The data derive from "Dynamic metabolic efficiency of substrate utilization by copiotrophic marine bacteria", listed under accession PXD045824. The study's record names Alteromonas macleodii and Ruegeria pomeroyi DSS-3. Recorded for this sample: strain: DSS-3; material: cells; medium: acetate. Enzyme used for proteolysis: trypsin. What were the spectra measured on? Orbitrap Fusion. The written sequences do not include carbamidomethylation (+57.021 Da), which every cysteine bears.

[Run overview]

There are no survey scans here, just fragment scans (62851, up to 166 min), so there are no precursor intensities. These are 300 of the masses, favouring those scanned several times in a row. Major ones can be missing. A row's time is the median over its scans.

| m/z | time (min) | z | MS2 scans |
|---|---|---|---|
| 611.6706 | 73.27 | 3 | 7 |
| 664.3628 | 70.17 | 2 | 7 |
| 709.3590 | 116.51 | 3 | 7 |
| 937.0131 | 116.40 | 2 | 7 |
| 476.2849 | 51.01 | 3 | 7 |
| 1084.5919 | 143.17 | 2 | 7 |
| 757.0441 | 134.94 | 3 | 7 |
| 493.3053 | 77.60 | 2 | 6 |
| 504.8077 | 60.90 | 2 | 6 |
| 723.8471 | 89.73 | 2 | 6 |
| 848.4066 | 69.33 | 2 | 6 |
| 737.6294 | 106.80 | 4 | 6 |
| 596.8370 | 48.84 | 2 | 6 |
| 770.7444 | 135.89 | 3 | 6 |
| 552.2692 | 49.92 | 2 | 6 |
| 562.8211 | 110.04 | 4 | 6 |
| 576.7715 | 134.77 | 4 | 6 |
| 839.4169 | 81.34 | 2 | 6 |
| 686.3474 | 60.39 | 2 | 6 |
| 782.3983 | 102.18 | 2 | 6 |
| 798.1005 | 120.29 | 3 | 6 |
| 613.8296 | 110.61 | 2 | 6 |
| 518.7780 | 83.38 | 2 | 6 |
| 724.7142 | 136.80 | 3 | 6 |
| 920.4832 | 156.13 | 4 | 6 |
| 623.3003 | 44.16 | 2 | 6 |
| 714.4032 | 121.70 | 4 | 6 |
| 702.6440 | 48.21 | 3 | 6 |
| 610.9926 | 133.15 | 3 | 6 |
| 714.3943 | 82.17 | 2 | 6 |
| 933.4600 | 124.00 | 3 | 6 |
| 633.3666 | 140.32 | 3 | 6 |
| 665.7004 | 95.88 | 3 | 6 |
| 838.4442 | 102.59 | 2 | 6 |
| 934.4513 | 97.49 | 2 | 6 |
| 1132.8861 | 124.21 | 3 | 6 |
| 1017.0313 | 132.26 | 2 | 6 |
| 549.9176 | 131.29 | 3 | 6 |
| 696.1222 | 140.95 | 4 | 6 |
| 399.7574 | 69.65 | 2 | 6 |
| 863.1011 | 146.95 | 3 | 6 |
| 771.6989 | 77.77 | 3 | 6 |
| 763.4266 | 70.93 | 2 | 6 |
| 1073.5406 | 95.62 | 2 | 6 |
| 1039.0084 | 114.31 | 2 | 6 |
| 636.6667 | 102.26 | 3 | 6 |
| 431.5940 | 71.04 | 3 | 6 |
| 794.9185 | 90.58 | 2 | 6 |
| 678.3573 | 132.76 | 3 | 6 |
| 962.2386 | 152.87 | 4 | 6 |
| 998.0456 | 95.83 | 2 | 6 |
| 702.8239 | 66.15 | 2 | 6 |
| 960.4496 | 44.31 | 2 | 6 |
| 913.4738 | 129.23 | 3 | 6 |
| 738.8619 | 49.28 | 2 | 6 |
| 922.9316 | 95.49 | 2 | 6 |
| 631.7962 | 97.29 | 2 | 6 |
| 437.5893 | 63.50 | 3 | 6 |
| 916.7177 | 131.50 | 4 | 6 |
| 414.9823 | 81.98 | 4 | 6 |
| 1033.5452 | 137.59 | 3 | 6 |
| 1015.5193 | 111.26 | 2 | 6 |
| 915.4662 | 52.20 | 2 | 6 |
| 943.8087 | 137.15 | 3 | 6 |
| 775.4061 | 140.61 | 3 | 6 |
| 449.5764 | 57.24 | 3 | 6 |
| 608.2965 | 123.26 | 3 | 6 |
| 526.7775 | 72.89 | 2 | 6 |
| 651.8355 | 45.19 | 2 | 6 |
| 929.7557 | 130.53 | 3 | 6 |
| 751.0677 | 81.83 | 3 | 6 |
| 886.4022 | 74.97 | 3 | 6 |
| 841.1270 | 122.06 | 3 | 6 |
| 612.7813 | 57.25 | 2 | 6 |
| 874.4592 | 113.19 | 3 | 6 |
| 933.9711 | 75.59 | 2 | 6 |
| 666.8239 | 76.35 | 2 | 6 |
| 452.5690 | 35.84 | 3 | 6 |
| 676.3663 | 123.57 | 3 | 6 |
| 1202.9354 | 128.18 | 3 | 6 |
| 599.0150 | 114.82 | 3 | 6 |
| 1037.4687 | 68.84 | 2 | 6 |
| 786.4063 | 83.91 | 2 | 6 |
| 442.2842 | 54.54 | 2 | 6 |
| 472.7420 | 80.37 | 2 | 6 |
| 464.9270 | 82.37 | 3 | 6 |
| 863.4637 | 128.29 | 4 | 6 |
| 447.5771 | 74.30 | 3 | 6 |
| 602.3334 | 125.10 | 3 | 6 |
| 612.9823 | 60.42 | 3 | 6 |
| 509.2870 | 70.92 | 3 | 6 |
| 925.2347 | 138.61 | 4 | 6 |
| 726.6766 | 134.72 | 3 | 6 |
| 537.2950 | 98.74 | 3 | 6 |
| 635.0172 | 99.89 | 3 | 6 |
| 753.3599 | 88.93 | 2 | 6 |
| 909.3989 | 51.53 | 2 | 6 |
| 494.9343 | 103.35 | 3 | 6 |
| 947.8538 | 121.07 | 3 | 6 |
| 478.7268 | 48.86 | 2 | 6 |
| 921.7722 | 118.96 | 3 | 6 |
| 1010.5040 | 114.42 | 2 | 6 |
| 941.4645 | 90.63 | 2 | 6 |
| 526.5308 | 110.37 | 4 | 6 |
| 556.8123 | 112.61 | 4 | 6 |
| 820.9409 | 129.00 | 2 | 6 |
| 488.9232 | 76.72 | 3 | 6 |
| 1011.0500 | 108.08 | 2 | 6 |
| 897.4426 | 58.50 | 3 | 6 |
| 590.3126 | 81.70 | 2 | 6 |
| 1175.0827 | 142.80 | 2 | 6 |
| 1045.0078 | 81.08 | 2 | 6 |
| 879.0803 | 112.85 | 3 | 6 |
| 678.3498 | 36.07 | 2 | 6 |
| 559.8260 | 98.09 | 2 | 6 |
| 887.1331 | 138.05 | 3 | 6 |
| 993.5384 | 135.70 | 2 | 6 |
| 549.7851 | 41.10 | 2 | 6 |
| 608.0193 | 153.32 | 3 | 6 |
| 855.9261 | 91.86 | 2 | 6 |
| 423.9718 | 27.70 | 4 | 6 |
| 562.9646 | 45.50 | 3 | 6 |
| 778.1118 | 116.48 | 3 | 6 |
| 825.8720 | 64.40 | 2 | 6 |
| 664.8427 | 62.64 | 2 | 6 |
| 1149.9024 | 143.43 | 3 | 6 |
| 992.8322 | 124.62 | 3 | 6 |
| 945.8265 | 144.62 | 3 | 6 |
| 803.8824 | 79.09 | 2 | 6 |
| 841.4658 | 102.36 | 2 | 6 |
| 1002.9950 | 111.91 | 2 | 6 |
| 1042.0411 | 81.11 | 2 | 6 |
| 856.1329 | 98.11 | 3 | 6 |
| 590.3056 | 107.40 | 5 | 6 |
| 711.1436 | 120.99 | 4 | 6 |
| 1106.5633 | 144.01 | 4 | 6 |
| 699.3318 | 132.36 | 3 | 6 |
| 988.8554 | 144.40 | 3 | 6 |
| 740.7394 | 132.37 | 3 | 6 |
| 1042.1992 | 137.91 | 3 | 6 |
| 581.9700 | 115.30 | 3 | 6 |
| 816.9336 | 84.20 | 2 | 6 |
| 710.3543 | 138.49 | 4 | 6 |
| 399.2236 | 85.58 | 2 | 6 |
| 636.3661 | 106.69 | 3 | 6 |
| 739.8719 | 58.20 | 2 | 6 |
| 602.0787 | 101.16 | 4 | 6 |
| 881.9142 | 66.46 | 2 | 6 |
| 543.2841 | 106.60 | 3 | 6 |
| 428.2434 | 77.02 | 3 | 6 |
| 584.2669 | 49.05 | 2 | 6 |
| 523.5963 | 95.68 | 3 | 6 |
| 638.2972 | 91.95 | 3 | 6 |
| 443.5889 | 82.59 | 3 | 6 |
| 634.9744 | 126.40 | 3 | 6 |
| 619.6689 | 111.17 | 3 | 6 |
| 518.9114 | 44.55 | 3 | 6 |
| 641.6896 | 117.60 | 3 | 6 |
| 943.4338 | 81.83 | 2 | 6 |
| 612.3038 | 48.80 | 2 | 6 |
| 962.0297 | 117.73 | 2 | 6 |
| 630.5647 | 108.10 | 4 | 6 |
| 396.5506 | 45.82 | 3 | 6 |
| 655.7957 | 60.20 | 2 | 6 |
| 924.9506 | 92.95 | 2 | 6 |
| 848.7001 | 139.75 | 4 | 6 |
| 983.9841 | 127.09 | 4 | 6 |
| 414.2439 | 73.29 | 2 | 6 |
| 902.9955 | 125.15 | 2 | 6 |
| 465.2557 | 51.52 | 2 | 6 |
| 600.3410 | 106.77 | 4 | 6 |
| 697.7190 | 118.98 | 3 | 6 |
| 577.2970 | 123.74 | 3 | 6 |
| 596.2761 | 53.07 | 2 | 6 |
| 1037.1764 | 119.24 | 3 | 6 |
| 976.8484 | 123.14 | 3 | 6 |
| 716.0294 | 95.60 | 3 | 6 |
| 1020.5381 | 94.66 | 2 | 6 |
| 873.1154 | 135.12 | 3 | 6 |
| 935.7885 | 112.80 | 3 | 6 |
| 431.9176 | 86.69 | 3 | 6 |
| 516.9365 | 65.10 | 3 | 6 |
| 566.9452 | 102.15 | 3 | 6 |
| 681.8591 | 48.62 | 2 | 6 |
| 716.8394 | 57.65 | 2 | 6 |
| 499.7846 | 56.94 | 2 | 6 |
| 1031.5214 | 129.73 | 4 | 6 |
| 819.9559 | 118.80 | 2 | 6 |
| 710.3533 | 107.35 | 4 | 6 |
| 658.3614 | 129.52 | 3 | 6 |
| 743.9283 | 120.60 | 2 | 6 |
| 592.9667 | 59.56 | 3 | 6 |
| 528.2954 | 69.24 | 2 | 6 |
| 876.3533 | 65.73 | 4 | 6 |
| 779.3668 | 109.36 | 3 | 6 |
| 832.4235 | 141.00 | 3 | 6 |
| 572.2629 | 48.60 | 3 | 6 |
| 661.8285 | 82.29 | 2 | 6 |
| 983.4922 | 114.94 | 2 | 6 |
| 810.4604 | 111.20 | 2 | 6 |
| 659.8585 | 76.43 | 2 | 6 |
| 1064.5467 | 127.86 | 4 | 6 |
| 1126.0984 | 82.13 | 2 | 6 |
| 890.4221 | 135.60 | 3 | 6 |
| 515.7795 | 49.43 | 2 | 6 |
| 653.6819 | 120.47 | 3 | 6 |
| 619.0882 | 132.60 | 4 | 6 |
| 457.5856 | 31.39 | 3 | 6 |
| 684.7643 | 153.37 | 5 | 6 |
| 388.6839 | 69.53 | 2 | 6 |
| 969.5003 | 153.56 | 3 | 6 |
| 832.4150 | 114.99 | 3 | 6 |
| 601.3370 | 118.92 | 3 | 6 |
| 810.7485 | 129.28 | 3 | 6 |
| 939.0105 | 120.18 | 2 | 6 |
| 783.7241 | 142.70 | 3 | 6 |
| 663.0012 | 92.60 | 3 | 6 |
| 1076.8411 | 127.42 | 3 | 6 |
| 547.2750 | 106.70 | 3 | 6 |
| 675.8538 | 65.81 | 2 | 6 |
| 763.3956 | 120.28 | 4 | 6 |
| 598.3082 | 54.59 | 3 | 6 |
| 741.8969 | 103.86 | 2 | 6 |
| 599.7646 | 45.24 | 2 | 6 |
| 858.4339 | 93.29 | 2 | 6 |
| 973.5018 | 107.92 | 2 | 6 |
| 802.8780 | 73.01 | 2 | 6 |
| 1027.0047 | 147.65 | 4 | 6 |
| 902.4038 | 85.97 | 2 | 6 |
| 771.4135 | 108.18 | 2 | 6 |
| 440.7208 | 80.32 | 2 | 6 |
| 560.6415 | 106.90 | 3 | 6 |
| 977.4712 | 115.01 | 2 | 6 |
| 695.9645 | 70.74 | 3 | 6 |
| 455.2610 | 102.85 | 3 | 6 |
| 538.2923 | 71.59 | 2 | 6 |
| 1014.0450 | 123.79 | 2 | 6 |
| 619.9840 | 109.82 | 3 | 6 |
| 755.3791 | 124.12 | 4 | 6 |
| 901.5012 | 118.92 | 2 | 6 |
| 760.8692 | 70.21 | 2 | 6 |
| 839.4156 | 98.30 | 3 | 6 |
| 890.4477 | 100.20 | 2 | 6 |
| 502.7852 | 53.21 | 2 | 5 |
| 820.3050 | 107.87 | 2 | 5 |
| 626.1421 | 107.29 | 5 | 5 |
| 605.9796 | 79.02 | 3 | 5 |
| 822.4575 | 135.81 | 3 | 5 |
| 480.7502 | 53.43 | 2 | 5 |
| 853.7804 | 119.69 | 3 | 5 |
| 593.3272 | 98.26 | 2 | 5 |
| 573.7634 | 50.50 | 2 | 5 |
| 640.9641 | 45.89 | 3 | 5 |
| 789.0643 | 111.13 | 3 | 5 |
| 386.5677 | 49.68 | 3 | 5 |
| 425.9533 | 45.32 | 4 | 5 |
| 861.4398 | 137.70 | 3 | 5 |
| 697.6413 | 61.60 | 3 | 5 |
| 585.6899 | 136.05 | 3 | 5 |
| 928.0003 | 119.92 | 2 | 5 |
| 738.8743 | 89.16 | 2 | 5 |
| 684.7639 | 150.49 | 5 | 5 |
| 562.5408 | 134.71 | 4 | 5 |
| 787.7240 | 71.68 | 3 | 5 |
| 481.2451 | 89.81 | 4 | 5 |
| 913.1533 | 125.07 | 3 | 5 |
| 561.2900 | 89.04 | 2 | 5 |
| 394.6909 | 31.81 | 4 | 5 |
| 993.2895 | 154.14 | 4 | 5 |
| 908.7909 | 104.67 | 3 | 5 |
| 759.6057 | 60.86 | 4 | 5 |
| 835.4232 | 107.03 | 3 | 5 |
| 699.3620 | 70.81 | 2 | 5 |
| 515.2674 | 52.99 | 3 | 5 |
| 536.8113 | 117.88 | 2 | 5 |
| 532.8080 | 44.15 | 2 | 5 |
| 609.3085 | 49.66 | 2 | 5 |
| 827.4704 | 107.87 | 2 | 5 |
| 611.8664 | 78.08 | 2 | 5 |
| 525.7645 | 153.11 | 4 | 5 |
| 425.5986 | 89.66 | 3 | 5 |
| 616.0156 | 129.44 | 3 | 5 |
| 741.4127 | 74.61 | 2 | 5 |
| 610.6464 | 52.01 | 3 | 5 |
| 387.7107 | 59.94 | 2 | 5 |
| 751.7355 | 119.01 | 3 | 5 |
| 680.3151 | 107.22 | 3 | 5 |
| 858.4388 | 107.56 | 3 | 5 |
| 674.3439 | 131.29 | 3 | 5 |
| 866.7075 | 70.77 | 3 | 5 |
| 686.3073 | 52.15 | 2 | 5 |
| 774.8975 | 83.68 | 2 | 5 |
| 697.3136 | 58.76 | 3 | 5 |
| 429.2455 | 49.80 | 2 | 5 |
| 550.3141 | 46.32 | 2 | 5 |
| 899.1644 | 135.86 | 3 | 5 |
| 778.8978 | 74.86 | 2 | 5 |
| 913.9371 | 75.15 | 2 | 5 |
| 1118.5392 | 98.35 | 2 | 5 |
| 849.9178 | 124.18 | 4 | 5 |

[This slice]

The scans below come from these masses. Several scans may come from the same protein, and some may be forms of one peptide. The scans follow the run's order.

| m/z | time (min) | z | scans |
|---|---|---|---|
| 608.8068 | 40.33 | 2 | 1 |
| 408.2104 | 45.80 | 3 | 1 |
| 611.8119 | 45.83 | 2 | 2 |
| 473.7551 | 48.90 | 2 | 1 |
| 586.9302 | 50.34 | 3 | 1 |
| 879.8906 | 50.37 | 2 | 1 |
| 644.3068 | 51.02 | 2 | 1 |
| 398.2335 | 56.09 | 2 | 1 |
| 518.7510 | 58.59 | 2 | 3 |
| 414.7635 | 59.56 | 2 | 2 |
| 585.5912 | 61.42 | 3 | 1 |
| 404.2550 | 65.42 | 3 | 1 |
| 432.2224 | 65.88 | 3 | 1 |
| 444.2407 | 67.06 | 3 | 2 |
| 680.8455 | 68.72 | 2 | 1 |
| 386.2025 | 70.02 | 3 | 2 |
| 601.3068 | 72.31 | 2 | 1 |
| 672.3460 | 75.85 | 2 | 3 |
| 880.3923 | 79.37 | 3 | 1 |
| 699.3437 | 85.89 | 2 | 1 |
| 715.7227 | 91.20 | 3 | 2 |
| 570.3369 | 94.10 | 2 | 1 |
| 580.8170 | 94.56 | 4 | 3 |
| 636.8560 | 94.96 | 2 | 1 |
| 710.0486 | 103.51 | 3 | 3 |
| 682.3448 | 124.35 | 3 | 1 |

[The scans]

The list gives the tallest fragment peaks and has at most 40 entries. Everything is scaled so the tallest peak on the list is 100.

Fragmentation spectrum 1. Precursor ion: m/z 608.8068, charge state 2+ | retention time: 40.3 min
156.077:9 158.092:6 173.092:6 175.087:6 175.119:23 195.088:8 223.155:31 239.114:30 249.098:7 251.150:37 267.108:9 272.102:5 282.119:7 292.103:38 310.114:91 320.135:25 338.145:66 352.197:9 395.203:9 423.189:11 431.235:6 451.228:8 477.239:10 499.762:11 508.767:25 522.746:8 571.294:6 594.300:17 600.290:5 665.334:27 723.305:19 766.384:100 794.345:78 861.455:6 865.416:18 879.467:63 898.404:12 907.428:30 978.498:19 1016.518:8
Proposed sequence: AEHLTAYQGAR (prob. 0.99)
Peak assignments: y(1)-NH3 = 158.092, a(2) = 173.092, y(1) = 175.119, internal-HL-CO = 223.155, internal-EH-CO = 239.114, internal-EH-H2O = 249.098, internal-HL = 251.150, internal-EH = 267.108, b(3)-H2O = 320.135, b(3) = 338.145, internal-HLT = 352.197, y(4) = 431.235, b(4) = 451.228, y(9)-H2O^2 = 499.762, y(9)^2 = 508.767, y(5) = 594.300, p-NH3^2 = 600.290, y(6) = 665.334, y(7) = 766.384, y(8)-H2O = 861.455, y(8) = 879.467, y(9) = 1016.518
Likely interfering peptide: GDHIADMGSTGR (2+), giving b(3) = 310.114, y(5) = 477.239, y(7) = 723.305, y(8) = 794.345, y(9) = 907.428

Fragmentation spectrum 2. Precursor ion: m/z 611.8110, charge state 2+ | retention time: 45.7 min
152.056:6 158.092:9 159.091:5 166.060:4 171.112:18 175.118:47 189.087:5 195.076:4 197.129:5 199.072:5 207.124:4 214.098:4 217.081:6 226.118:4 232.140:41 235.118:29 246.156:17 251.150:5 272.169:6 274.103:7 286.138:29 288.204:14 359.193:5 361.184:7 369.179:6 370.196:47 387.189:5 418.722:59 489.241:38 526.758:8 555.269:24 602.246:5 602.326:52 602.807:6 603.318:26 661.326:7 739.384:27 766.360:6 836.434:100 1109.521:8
Proposed sequence: LGDTPHLQEGR (prob. 0.99)
Peak assignments: y(1)-NH3 = 158.092, b(2) = 171.112, y(1) = 175.118, internal-DT-CO = 189.087, internal-DT-H2O = 199.072, internal-PH-CO = 207.124, internal-DT = 217.081, y(2) = 232.140, internal-PH = 235.118, internal-HL = 251.150, internal-GDT = 274.103, b(3) = 286.138, a(4) = 359.193, y(3) = 361.184, b(4)-H2O = 369.179, y(6)^2 = 370.196, b(4) = 387.189, y(7)^2 = 418.722, y(4) = 489.241, y(9)^2 = 526.758, y(10)^2 = 555.269, y(5) = 602.326, p-H2O^2 = 602.807, y(6) = 739.384, y(7) = 836.434, y(10) = 1109.521

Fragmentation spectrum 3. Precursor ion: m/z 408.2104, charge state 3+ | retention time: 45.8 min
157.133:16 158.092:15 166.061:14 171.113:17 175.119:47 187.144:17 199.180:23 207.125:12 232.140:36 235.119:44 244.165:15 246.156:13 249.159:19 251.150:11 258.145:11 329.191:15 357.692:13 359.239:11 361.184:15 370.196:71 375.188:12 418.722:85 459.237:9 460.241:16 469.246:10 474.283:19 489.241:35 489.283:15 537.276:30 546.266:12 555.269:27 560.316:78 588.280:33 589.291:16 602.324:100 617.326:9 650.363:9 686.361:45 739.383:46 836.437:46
The same neutral mass as scan 2, in a different charge state and at about the same time. Recurring here: that scan's y(3), y(4), y(5), y(6), y(6)^2, y(7), y(7)^2 and y(10)^2.
Proposed sequence: LGDTPHLQEGR (prob. 0.99)
Peak assignments: y(1)-NH3 = 158.092, b(2) = 171.113, y(1) = 175.119, internal-PH-CO = 207.125, y(2) = 232.140, internal-PH = 235.119, internal-HL = 251.150, a(3) = 258.145, y(3) = 361.184, y(6)^2 = 370.196, y(7)^2 = 418.722, y(8)-H2O^2 = 460.241, y(8)^2 = 469.246, y(4) = 489.241, y(10)-H2O^2 = 546.266, y(10)^2 = 555.269, y(5) = 602.324, y(6) = 739.383, y(7) = 836.437

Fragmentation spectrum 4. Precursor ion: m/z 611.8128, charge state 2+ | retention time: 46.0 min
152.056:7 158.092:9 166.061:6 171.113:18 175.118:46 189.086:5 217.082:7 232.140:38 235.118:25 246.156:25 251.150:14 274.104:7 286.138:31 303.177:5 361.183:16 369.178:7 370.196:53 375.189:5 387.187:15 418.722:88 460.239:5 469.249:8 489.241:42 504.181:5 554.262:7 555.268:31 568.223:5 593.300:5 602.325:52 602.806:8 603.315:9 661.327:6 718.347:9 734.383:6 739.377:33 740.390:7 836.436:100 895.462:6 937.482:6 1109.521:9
The same neutral mass as scan 3, at another charge and at about the same time. The peaks in common include scan 3's y(4), y(5), y(6), y(6)^2, y(7), y(7)^2, y(8)^2 and y(10)^2.
Proposed sequence: LGDTPHLQEGR (prob. 0.99)
Peak assignments: y(1)-NH3 = 158.092, b(2) = 171.113, y(1) = 175.118, internal-DT-CO = 189.086, internal-DT = 217.082, y(2) = 232.140, internal-PH = 235.118, internal-HL = 251.150, internal-GDT = 274.104, b(3) = 286.138, y(3) = 361.183, b(4)-H2O = 369.178, y(6)^2 = 370.196, b(4) = 387.187, y(7)^2 = 418.722, y(8)-H2O^2 = 460.239, y(8)^2 = 469.249, y(4) = 489.241, y(10)^2 = 555.268, y(5) = 602.325, p-H2O^2 = 602.806, b(7) = 734.383, y(6) = 739.377, y(7) = 836.436, y(8) = 937.482

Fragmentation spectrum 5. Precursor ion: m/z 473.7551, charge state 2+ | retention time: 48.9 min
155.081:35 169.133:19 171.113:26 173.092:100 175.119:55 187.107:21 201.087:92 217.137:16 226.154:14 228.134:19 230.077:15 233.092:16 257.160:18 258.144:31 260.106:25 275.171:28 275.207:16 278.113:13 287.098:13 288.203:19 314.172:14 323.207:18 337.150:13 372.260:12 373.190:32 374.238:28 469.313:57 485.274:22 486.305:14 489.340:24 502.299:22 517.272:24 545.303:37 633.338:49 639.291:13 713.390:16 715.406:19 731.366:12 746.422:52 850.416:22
Proposed sequence: AELMQVQK (prob. 0.99)
Peak assignments: a(2) = 173.092, b(2) = 201.087, internal-QV = 228.134, y(2)-H2O = 257.160, y(2)-NH3 = 258.144, internal-MQ = 260.106, y(2) = 275.171, b(3) = 314.172, internal-LMQ = 373.190, y(3) = 374.238, y(4)-NH3 = 485.274, y(4) = 502.299, y(5) = 633.338, y(6) = 746.422

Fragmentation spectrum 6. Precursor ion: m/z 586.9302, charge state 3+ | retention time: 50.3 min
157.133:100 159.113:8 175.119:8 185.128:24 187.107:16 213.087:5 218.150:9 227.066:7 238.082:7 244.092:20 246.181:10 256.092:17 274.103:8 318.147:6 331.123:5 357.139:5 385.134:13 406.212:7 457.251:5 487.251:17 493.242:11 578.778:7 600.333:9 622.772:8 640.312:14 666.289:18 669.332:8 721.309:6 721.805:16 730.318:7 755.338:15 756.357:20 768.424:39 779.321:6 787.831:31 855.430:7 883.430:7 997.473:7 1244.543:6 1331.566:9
Proposed sequence: AIDQSSCNKDFSCVK (prob. 0.99)
Peak assignments: a(2) = 157.133, b(2) = 185.128, internal-DQ = 244.092, y(2) = 246.181, internal-DQS = 331.123, y(3) = 406.212, y(4) = 493.242, y(10)^2 = 622.772, y(5) = 640.312, y(11)^2 = 666.289, y(12)-H2O^2 = 721.309, y(12)-NH3^2 = 721.805, y(12)^2 = 730.318, y(6) = 755.338, y(13)-NH3^2 = 779.321, y(13)^2 = 787.831, y(7) = 883.430, y(8) = 997.473, y(10) = 1244.543, y(11) = 1331.566

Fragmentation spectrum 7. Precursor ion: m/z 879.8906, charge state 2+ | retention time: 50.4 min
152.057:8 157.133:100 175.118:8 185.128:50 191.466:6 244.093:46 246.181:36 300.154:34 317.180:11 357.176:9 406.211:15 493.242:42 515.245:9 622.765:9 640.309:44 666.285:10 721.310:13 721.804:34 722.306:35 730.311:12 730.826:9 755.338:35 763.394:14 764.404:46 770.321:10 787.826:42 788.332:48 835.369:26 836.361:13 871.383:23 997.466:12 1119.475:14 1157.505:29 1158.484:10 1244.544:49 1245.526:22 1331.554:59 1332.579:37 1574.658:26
The same neutral mass as scan 6, at another charge and at about the same time. Recurring here: scan 6's y(6), y(8), y(10), y(10)^2, y(11), y(11)^2, y(12)^2 and y(13)^2.
Proposed sequence: AIDQSSCNKDFSCVK (prob. 0.99)
Peak assignments: a(2) = 157.133, b(2) = 185.128, internal-DQ = 244.093, y(2) = 246.181, b(3) = 300.154, internal-IDQ = 357.176, y(3) = 406.211, y(4) = 493.242, b(5) = 515.245, y(10)^2 = 622.765, y(5) = 640.309, y(11)^2 = 666.285, y(12)-H2O^2 = 721.310, y(12)-NH3^2 = 721.804, y(12)-NH3^2+i = 722.306, y(12)^2 = 730.311, y(6) = 755.338, y(13)^2 = 787.826, y(13)^2+i = 788.332, y(14)-H2O^2 = 835.369, p-NH3^2 = 871.383, y(8) = 997.466, b(10) = 1119.475, y(9) = 1157.505, y(10) = 1244.544, y(11) = 1331.554, y(13) = 1574.658

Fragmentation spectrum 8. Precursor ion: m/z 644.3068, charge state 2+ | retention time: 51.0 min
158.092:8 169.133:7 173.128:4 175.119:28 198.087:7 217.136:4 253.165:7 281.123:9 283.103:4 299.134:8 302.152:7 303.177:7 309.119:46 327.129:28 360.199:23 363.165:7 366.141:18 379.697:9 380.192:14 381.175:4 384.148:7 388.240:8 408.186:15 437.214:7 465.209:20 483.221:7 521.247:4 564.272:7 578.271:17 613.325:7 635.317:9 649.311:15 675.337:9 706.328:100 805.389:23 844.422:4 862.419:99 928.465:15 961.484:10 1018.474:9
Proposed sequence: D(-18.01)GATVGVGAGQMSR (prob. 0.65); or DGAT(-18.01)VGVGAGQMSR (prob. 0.20)
The site of the modification is ambiguous.
Peak assignments for the leading candidate: y(1)-NH3 = 158.092, y(1) = 175.119, a(3) = 198.087, a(4) = 299.134, b(4)-H2O = 309.119, b(4) = 327.129, b(5)-H2O = 408.186, b(6)-H2O = 465.209, b(6) = 483.221, y(4) = 521.247, b(7)-H2O = 564.272, y(5) = 578.271, y(6) = 649.311, y(7) = 706.328, y(8) = 805.389, y(9) = 862.419, y(10) = 961.484

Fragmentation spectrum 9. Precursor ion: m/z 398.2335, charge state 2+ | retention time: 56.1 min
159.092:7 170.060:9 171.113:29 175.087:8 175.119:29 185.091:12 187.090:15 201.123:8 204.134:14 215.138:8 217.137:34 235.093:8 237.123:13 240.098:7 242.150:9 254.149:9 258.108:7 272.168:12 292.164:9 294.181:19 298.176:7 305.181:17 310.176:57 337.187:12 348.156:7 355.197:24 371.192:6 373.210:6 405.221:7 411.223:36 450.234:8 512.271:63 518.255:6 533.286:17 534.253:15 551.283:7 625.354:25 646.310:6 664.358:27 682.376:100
Proposed sequence: LGITTYK (prob. 0.99)
Peak assignments: b(2) = 171.113, internal-IT = 215.138, y(2)-H2O = 292.164, y(2) = 310.176, internal-GITT = 373.210, y(3) = 411.223, y(4) = 512.271, y(5) = 625.354, y(6) = 682.376

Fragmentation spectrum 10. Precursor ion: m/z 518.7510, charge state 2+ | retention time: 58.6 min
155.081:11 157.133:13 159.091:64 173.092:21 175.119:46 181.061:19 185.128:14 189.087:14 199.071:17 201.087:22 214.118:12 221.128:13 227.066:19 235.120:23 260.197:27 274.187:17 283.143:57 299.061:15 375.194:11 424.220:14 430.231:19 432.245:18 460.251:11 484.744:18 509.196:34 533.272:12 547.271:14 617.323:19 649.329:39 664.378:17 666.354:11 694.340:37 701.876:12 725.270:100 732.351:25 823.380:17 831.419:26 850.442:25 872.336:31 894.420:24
Proposed sequence: AAAEFDGDLK (prob. 0.99)
Peak assignments: b(3) = 214.118, y(2) = 260.197, y(4) = 432.245, y(5) = 547.271, y(6) = 694.340, y(7) = 823.380, y(8) = 894.420

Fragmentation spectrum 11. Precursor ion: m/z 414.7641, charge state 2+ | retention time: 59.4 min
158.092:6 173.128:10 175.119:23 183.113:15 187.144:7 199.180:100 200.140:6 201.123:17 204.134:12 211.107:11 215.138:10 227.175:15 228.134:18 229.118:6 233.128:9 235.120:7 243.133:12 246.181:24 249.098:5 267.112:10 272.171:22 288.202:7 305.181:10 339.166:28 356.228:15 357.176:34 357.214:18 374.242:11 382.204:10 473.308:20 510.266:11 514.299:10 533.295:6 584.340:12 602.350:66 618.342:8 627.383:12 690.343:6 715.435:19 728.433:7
Proposed sequence: LIEVQVK (prob. 0.99)
Peak assignments: a(2) = 199.180, internal-VQ-CO = 200.140, internal-EV-CO = 201.123, internal-EV-H2O = 211.107, internal-IE-CO = 215.138, b(2) = 227.175, internal-VQ = 228.134, internal-EV = 229.118, internal-IE = 243.133, y(2) = 246.181, internal-EVQ-H2O = 339.166, y(3)-H2O = 356.228, internal-EVQ = 357.176, y(3)-NH3 = 357.214, y(3) = 374.242, y(4) = 473.308, y(5)-H2O = 584.340, y(5) = 602.350, y(6) = 715.435

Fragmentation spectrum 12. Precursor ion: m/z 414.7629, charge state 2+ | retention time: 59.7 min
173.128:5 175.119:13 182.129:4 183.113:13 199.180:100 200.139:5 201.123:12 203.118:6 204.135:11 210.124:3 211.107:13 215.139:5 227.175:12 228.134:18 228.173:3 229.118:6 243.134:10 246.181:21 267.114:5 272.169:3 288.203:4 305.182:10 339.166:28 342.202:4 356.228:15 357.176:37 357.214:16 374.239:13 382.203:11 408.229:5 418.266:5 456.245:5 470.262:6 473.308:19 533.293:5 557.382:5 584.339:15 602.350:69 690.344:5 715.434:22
Same precursor as scan 11 and at about the same time. Recurring here: scan 11's b(2), y(2), y(3), y(4), y(5) and y(6).
Proposed sequence: LIEVQVK (prob. 0.99)
Peak assignments: a(2) = 199.180, internal-VQ-CO = 200.139, internal-EV-CO = 201.123, internal-EV-H2O = 211.107, internal-IE-CO = 215.139, b(2) = 227.175, internal-VQ = 228.134, internal-EV = 229.118, internal-IE = 243.134, y(2) = 246.181, internal-EVQ-H2O = 339.166, internal-IEV = 342.202, y(3)-H2O = 356.228, internal-EVQ = 357.176, y(3)-NH3 = 357.214, y(3) = 374.239, internal-EVQV = 456.245, internal-IEVQ = 470.262, y(4) = 473.308, y(5)-H2O = 584.339, y(5) = 602.350, y(6) = 715.434

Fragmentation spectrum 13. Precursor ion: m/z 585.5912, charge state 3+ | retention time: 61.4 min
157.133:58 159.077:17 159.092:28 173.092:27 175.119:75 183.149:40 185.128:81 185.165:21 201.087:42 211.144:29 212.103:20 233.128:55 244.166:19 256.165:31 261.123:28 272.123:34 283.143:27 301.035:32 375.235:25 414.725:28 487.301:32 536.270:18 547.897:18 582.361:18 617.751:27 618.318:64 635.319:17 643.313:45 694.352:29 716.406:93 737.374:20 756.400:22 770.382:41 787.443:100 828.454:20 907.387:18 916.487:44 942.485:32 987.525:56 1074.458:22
Proposed sequence: LPYFCSGCPHNSSTK (prob. 0.90)
Peak assignments: y(3)-H2O^2 = 159.092, a(2) = 183.149, b(2) = 211.144, y(5) = 536.270, y(14)^3 = 547.897, y(11)^2 = 617.751, y(7) = 770.382, y(10) = 1074.458

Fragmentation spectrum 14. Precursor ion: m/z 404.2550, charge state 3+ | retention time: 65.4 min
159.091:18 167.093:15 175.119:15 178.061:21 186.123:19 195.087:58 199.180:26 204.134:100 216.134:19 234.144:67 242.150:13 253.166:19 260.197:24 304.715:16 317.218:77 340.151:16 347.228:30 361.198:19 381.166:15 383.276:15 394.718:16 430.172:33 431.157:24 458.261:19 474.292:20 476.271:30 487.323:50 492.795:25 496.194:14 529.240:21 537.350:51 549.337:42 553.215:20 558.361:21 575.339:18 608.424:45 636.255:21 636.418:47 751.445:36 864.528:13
Proposed sequence: LIRPGVVELSK (prob. 0.99)
Peak assignments: a(2) = 199.180, y(2)-H2O = 216.134, y(2) = 234.144, y(3) = 347.228, b(3) = 383.276, y(4)-H2O = 458.261, y(4) = 476.271, y(9)^2 = 492.795, b(5) = 537.350, y(10)^2 = 549.337, y(5) = 575.339, a(6) = 608.424, b(6) = 636.418, b(8) = 864.528
Likely interfering peptide: GHWDGTAGIIGK (3+), giving b(2) = 195.087, y(2) = 204.134, y(3) = 317.218, b(3) = 381.166, y(5) = 487.323, b(4) = 496.194, b(5) = 553.215, y(6) = 558.361

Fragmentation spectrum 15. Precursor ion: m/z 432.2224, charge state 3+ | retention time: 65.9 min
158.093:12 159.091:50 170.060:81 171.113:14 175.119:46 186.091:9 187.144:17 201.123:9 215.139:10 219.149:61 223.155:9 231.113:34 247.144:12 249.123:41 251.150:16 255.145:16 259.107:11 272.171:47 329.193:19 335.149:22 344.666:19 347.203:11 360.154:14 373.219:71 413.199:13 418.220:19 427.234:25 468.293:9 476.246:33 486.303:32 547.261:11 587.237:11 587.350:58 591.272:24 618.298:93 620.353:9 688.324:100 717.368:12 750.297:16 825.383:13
Proposed sequence: WAVLHPDEATR (prob. 0.99)
Peak assignments: y(1)-NH3 = 158.093, W immonium = 159.091, y(1) = 175.119, a(3) = 329.193, y(6)^2 = 344.666, y(3) = 347.203, y(7)^2 = 413.199, y(4) = 476.246, y(5) = 591.272, y(6) = 688.324, y(7) = 825.383

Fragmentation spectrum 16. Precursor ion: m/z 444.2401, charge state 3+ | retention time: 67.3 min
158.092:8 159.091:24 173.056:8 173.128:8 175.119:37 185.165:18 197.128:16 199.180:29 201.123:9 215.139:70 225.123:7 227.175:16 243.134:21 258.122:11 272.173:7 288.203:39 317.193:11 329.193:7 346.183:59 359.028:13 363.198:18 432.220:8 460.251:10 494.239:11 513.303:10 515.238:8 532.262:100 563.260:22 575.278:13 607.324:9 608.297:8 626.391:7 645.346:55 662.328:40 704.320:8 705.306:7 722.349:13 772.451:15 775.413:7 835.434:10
Proposed sequence: KLVDGIEDGDLR isolated at M+1 (prob. 0.99)
Peak assignments: y(1)-NH3 = 158.092, y(1) = 175.119, y(2) = 288.203, y(4) = 460.251, b(5) = 513.303, y(5) = 575.278, b(6) = 626.391, y(6) = 704.320

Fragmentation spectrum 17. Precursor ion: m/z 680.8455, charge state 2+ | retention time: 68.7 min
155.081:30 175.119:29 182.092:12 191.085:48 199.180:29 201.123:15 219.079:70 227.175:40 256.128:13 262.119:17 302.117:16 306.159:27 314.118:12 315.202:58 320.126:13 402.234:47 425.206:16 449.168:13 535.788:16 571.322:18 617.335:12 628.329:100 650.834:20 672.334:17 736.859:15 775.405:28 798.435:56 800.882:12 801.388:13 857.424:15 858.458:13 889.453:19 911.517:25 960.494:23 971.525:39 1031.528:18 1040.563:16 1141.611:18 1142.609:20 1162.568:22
Proposed sequence: M(+15.99)ATELGLPESPAK isolated at M+1 (prob. 0.99)
Peak assignments: b(2)-CH4SO = 155.081, a(2) = 191.085, y(2)-NH3 = 201.123, b(2) = 219.079, b(3)-CH4SO = 256.128, b(3)-H2O = 302.117, y(3) = 315.202, b(3) = 320.126, y(4) = 402.234, b(4) = 449.168, y(6) = 628.329, y(8) = 798.435, y(9) = 911.517, y(10) = 1040.563, y(11) = 1141.611, y(11)+i = 1142.609

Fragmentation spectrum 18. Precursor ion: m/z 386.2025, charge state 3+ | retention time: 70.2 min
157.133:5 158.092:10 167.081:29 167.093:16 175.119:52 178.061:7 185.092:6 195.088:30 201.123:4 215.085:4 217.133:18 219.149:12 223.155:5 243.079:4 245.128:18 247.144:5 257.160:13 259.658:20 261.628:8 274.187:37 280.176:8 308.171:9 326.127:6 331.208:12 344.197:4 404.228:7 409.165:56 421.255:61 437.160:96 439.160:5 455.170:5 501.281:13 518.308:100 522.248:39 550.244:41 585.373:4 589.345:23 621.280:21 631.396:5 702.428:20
Proposed sequence: EMGHIAPFVR (prob. 0.99)
Peak assignments: y(1)-NH3 = 158.092, internal-GH-CO = 167.093, y(1) = 175.119, internal-GH = 195.088, internal-PF-CO = 217.133, internal-FV-CO = 219.149, b(2)-H2O = 243.079, internal-PF = 245.128, internal-FV = 247.144, y(2)-NH3 = 257.160, y(4)^2 = 259.658, y(2) = 274.187, internal-GHI = 308.171, internal-MGH = 326.127, internal-PFV = 344.197, y(3)-NH3 = 404.228, y(3) = 421.255, b(4)-H2O = 437.160, b(4) = 455.170, y(4)-NH3 = 501.281, y(4) = 518.308, b(5)-H2O = 550.244, y(5) = 589.345, b(6)-H2O = 621.280, y(6) = 702.428

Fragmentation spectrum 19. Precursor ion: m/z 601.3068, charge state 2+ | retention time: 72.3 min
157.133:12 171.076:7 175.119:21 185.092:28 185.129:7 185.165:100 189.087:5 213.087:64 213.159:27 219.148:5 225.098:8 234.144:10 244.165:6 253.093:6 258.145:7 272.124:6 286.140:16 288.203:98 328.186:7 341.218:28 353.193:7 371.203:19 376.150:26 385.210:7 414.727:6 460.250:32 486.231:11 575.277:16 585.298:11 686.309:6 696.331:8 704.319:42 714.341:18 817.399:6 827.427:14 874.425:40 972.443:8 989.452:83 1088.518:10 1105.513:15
Proposed sequence: LVDGIEDGDLR (prob. 0.99)
Peak assignments: y(1) = 175.119, a(2) = 185.165, b(2) = 213.159, internal-VDG = 272.124, internal-DGI = 286.140, y(2) = 288.203, b(3) = 328.186, b(4) = 385.210, y(4) = 460.250, y(5) = 575.277, y(6)-H2O = 686.309, y(6) = 704.319, y(7) = 817.399, y(8) = 874.425, y(9) = 989.452, y(10) = 1088.518

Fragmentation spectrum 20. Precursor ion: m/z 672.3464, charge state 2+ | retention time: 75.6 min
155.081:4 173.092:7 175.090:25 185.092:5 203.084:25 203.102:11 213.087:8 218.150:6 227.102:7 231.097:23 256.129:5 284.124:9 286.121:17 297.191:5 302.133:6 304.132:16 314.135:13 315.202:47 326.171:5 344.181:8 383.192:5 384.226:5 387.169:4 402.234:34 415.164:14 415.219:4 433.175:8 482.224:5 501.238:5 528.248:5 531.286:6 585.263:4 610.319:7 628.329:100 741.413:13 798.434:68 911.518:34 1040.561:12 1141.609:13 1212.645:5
Proposed sequence: MATELGLPESPAK (prob. 0.99)
Peak assignments: internal-AT-H2O = 155.081, internal-AT = 173.092, a(2) = 175.090, internal-SP = 185.092, b(2) = 203.084, internal-TE-CO = 203.102, internal-TE-H2O = 213.087, y(2) = 218.150, internal-PE = 227.102, internal-TE = 231.097, internal-SPA = 256.129, internal-ATE-H2O = 284.124, b(3)-H2O = 286.121, y(3)-H2O = 297.191, internal-ATE = 302.133, b(3) = 304.132, internal-PES = 314.135, y(3) = 315.202, internal-TEL-H2O = 326.171, internal-TEL = 344.181, y(4)-H2O = 384.226, y(4) = 402.234, b(4)-H2O = 415.164, internal-ATEL = 415.219, b(4) = 433.175, internal-PESPA = 482.224, b(5)-H2O = 528.248, y(6)-H2O = 610.319, y(6) = 628.329, y(7) = 741.413, y(8) = 798.434, y(9) = 911.518, y(10) = 1040.561, y(11) = 1141.609, y(12) = 1212.645

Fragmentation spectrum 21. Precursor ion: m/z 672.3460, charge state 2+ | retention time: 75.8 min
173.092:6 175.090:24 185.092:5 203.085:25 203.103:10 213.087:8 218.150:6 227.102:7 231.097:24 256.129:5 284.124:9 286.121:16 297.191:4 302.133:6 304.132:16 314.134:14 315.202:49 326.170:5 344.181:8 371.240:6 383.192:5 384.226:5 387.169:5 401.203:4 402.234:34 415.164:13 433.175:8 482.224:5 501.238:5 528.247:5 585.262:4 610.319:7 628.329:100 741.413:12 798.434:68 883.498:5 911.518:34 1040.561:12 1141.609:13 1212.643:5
The same precursor as scan 20 and at about the same time. Shared peaks include scan 20's y(4), y(6), y(7), y(8), y(9), y(10), y(11) and y(12).
Proposed sequence: MATELGLPESPAK (prob. 0.99)
Peak assignments: internal-AT = 173.092, a(2) = 175.090, internal-SP = 185.092, b(2) = 203.085, internal-TE-CO = 203.103, internal-TE-H2O = 213.087, y(2) = 218.150, internal-PE = 227.102, internal-TE = 231.097, internal-SPA = 256.129, internal-ATE-H2O = 284.124, b(3)-H2O = 286.121, y(3)-H2O = 297.191, internal-ATE = 302.133, b(3) = 304.132, internal-PES = 314.134, y(3) = 315.202, internal-TEL-H2O = 326.170, internal-TEL = 344.181, y(4)-H2O = 384.226, internal-TELG = 401.203, y(4) = 402.234, b(4)-H2O = 415.164, b(4) = 433.175, internal-PESPA = 482.224, b(5)-H2O = 528.247, y(6)-H2O = 610.319, y(6) = 628.329, y(7) = 741.413, y(8) = 798.434, y(9) = 911.518, y(10) = 1040.561, y(11) = 1141.609, y(12) = 1212.643

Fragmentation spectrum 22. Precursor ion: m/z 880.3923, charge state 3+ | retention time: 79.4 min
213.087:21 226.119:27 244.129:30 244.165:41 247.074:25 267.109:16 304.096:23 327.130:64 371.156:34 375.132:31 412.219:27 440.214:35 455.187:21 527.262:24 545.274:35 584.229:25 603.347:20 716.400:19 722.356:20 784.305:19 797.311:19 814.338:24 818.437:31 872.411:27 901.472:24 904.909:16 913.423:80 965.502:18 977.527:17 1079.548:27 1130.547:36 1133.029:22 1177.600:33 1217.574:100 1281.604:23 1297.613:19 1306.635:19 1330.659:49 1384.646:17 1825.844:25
Proposed sequence: AGMDPDNLPSADASSMNFSQGSSKPK (prob. 0.90)
Peak assignments: y(2) = 244.165, internal-GMD = 304.096, internal-PDN = 327.130, internal-PSAD = 371.156, b(4) = 375.132, internal-NLPS = 412.219, internal-PDNL = 440.214, y(6) = 603.347, b(8)-NH3 = 797.311, b(8) = 814.338, y(8) = 818.437, y(18)-NH3^2 = 904.909, y(18)^2 = 913.423, y(9) = 965.502, y(10) = 1079.548, y(22)^2 = 1133.029, y(12) = 1297.613, y(13) = 1384.646, y(18) = 1825.844

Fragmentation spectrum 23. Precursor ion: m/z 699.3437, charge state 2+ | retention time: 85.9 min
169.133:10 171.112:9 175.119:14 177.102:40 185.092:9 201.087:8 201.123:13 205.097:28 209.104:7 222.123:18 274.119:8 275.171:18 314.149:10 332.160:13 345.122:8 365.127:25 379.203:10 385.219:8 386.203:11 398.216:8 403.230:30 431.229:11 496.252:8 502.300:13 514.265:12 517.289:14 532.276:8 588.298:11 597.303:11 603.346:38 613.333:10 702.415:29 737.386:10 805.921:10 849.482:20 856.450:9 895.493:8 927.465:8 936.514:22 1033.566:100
Proposed sequence: GFCPSFVTVQGAK (prob. 0.99)
Peak assignments: a(2) = 177.102, internal-PS = 185.092, y(2)-NH3 = 201.123, b(2) = 205.097, y(3) = 275.171, internal-PSF-H2O = 314.149, internal-PSF = 332.160, internal-CPS = 345.122, b(3) = 365.127, y(4)-H2O = 385.219, y(4)-NH3 = 386.203, y(4) = 403.230, internal-PSFV = 431.229, y(5) = 502.300, y(10)^2 = 517.289, internal-PSFVT = 532.276, y(11)-H2O^2 = 588.298, y(11)^2 = 597.303, y(6) = 603.346, y(7) = 702.415, y(8) = 849.482, y(9) = 936.514, y(10) = 1033.566

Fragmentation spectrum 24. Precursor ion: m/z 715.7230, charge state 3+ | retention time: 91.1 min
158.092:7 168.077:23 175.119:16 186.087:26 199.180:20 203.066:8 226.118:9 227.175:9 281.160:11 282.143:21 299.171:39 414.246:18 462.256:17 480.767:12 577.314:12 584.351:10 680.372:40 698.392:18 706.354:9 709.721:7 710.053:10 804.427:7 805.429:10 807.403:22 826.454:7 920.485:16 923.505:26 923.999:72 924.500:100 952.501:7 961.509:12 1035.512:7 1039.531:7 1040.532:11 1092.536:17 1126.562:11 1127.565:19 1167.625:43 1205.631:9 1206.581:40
Proposed sequence: QGLPLTRPDPFPQNGLPAAR (prob. 0.90)
Peak assignments: a(2) = 158.092, b(2)-H2O = 168.077, y(1) = 175.119, b(2) = 186.087, internal-PQ = 226.118, b(3)-H2O = 281.160, b(3)-NH3 = 282.143, b(3) = 299.171, y(4) = 414.246, y(9)^2 = 462.256, b(9)-H2O^2 = 480.767, y(6) = 584.351, internal-PLTRPD = 680.372, y(7) = 698.392, p-H2O^3 = 709.721, p-NH3^3 = 710.053, y(8) = 826.454, y(9) = 923.505, y(17)^2 = 923.999, y(17)^2+i = 924.500, b(9)-NH3 = 961.509, y(11) = 1167.625, b(11)-NH3 = 1205.631

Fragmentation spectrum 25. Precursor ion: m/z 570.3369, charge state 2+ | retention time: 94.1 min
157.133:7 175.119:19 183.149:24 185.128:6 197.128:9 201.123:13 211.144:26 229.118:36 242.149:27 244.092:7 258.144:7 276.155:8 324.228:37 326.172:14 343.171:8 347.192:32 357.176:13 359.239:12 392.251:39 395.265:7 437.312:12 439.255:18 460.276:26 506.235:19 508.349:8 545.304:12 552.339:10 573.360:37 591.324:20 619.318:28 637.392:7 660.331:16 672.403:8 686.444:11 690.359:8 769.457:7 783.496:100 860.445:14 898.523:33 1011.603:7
Proposed sequence: GALDPILIAEK (prob. 0.99)
Peak assignments: internal-AL-CO = 157.133, internal-PI-CO = 183.149, internal-AL = 185.128, internal-LD-CO = 201.123, internal-PI = 211.144, internal-LD = 229.118, b(3) = 242.149, y(2)-H2O = 258.144, y(2) = 276.155, internal-PIL = 324.228, internal-LDP = 326.172, y(3) = 347.192, b(4) = 357.176, y(7)^2 = 392.251, internal-PILI = 437.312, internal-LDPI = 439.255, y(4) = 460.276, internal-PILIA = 508.349, y(5) = 573.360, internal-PILIAE = 637.392, y(6) = 686.444, y(7) = 783.496, y(8) = 898.523, y(9) = 1011.603

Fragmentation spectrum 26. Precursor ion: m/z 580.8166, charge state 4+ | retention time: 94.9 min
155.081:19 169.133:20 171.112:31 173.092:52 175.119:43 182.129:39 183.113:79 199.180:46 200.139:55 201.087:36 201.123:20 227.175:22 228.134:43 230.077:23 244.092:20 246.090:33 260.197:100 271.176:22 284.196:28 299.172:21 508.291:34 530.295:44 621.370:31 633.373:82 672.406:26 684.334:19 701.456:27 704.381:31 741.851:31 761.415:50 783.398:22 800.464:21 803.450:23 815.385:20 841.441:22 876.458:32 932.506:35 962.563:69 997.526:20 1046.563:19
Proposed sequence: QVAGGLLVQDKDVGHVDLTDLK (prob. 0.90)
Peak assignments: a(2) = 200.139, b(2) = 228.134, y(2) = 260.197, a(3) = 271.176, internal-GLL = 284.196, b(3) = 299.172, b(6)-H2O = 508.291, b(7)-H2O = 621.370, y(6) = 704.381, y(14)-NH3^2 = 783.398, y(7) = 803.450, y(15)^2 = 841.441, y(9) = 997.526

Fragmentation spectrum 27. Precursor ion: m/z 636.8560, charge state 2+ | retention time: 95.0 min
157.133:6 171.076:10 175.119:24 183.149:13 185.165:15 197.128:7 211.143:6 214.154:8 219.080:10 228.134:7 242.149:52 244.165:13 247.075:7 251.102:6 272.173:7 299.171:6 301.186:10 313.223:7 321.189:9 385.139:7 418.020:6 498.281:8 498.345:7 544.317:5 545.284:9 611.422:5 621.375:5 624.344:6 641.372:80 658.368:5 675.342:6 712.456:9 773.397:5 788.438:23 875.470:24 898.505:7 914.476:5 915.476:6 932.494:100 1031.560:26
Proposed sequence: AGIVGSFPALNAR (prob. 0.99)
Peak assignments: y(1) = 175.119, a(3) = 214.154, internal-LN = 228.134, b(3) = 242.149, internal-ALN = 299.171, y(6)^2 = 321.189, y(5) = 544.317, y(6)-NH3 = 624.344, y(6) = 641.372, y(7) = 788.438, y(8) = 875.470, y(9)-H2O = 914.476, y(9)-H2O+i = 915.476, y(9) = 932.494, y(10) = 1031.560

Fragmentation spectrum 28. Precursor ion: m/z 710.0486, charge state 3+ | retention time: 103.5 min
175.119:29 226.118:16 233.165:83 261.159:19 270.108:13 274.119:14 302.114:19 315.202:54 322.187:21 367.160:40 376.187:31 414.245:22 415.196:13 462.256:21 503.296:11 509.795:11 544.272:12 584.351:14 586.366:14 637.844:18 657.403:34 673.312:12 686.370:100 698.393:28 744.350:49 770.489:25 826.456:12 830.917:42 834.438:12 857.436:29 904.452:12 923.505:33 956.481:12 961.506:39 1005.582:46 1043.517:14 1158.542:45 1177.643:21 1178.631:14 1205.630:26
Against scan 24, the neutral mass is about 17.02 Da lighter. Shared peaks include scan 24's y(1), y(4), y(6), y(7), y(8), y(9) and y(9)^2.
Proposed sequence: (-17.03)-QGLPLTRPDPFPQNGLPAAR (prob. 0.90)
Peak assignments: y(1) = 175.119, y(4) = 414.245, y(9)^2 = 462.256, y(6) = 584.351, y(7) = 698.393, y(8) = 826.456, y(9) = 923.505, b(9) = 961.506, b(11) = 1205.630

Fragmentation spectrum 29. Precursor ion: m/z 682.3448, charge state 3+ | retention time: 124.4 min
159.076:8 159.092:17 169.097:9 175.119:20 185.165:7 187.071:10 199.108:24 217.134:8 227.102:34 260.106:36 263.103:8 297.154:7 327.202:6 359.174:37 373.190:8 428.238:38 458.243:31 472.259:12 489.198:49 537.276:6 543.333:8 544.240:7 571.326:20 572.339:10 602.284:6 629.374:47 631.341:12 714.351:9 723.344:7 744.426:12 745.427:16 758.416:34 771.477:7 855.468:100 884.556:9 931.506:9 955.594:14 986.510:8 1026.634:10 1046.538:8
Proposed sequence: MQVVIPEFDMPEGGLNIR (prob. 0.99)
Peak assignments: internal-EG-CO = 159.076, y(1) = 175.119, internal-EG = 187.071, internal-PE-CO = 199.108, internal-PE = 227.102, b(2) = 260.106, internal-FD = 263.103, internal-QVV = 327.202, b(3) = 359.174, y(8)^2 = 428.238, b(4) = 458.243, internal-PEFD = 489.198, a(5) = 543.333, b(5) = 571.326, y(6) = 629.374, y(7) = 758.416, y(8) = 855.468, y(9) = 986.510

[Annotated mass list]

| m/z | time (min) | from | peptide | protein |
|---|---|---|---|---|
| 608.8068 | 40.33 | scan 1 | AEHLTAYQGAR | Pyruvate ferredoxin/flavodoxin oxidoreductase family protein (Q5LS95) |
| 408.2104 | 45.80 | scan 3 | LGDTPHLQEGR | Pyruvate ferredoxin/flavodoxin oxidoreductase family protein (Q5LS95) |
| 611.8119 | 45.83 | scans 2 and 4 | LGDTPHLQEGR | Pyruvate ferredoxin/flavodoxin oxidoreductase family protein (Q5LS95) |
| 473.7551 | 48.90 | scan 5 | AELMQVQK | Pyruvate ferredoxin/flavodoxin oxidoreductase family protein (Q5LS95) |
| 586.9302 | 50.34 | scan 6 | AIDQSSCNKDFSCVK | Pyruvate ferredoxin/flavodoxin oxidoreductase family protein (Q5LS95) |
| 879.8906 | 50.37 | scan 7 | AIDQSSCNKDFSCVK | Pyruvate ferredoxin/flavodoxin oxidoreductase family protein (Q5LS95) |
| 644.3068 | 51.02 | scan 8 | D(-18.01)GATVGVGAGQMSR (site uncertain) | purH |
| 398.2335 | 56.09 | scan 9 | LGITTYK | Pyruvate ferredoxin/flavodoxin oxidoreductase family protein (Q5LS95) |
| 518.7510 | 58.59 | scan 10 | AAAEFDGDLK | Pyruvate ferredoxin/flavodoxin oxidoreductase family protein (Q5LS95) |
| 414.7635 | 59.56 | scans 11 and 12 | LIEVQVK | Pyruvate ferredoxin/flavodoxin oxidoreductase family protein (Q5LS95) |
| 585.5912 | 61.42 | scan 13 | LPYFCSGCPHNSSTK | Pyruvate ferredoxin/flavodoxin oxidoreductase family protein (Q5LS95) |
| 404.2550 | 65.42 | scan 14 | LIRPGVVELSK | Pyruvate ferredoxin/flavodoxin oxidoreductase family protein (Q5LS95) |
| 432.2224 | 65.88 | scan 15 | WAVLHPDEATR | Pyruvate ferredoxin/flavodoxin oxidoreductase family protein (Q5LS95) |
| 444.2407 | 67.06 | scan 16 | KLVDGIEDGDLR isolated at M+1 | Pyruvate ferredoxin/flavodoxin oxidoreductase family protein (Q5LS95) |
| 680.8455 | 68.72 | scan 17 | M(+15.99)ATELGLPESPAK isolated at M+1 | purH |
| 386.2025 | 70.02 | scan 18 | EMGHIAPFVR | 2-hydroxychromene-2-carboxylate isomerase (Q5LXG7) |
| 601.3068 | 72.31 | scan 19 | LVDGIEDGDLR | Pyruvate ferredoxin/flavodoxin oxidoreductase family protein (Q5LS95) |
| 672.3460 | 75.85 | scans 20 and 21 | MATELGLPESPAK | purH |
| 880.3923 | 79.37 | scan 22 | AGMDPDNLPSADASSMNFSQGSSKPK | Uncharacterized protein (Q5LS06) |
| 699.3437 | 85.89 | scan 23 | GFCPSFVTVQGAK | Pyruvate ferredoxin/flavodoxin oxidoreductase family protein (Q5LS95) |
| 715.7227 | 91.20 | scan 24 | QGLPLTRPDPFPQNGLPAAR | 2-hydroxychromene-2-carboxylate isomerase (Q5LXG7) |
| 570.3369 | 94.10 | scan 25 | GALDPILIAEK | Pyruvate ferredoxin/flavodoxin oxidoreductase family protein (Q5LS95) |
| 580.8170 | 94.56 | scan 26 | QVAGGLLVQDKDVGHVDLTDLK | purH |
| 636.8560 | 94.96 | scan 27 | AGIVGSFPALNAR | Uncharacterized protein (Q5LS06) |
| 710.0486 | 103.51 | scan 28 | (-17.03)-QGLPLTRPDPFPQNGLPAAR | 2-hydroxychromene-2-carboxylate isomerase (Q5LXG7) |
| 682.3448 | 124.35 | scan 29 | MQVVIPEFDMPEGGLNIR | Pyruvate ferredoxin/flavodoxin oxidoreductase family protein (Q5LS95) |

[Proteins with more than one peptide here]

- Scans 1, 2, 3, 4, 5, 6, 7, 9, 10, 11, 12, 13, 14, 15, 16, 19, 23, 25 and 29: 15 peptides of Pyruvate ferredoxin/flavodoxin oxidoreductase family protein (SPO1873, Q5LS95). These scans cover residues 219-247, 306-312, 343-349, 382-392, 430-444, 584-591, 662-689, 910-931, 941-951, 958-969 and 999-1008 of its 1139 residues.
- Scans 8, 17, 20, 21 and 26: 3 peptides of Bifunctional purine biosynthesis protein PurH (purH, Q5LN38). These scans cover residues 374-395, 430-443 and 457-469 of its 529 residues.
- Scans 18, 24 and 28: 2 peptides of 2-hydroxychromene-2-carboxylate isomerase (SPO0385, Q5LXG7). These scans cover residues 76-95 and 102-111 of its 197 residues.
- Scans 22 and 27: 2 peptides of Uncharacterized protein (SPO1964, Q5LS06). These scans cover residues 41-53 and 263-288 of its 333 residues.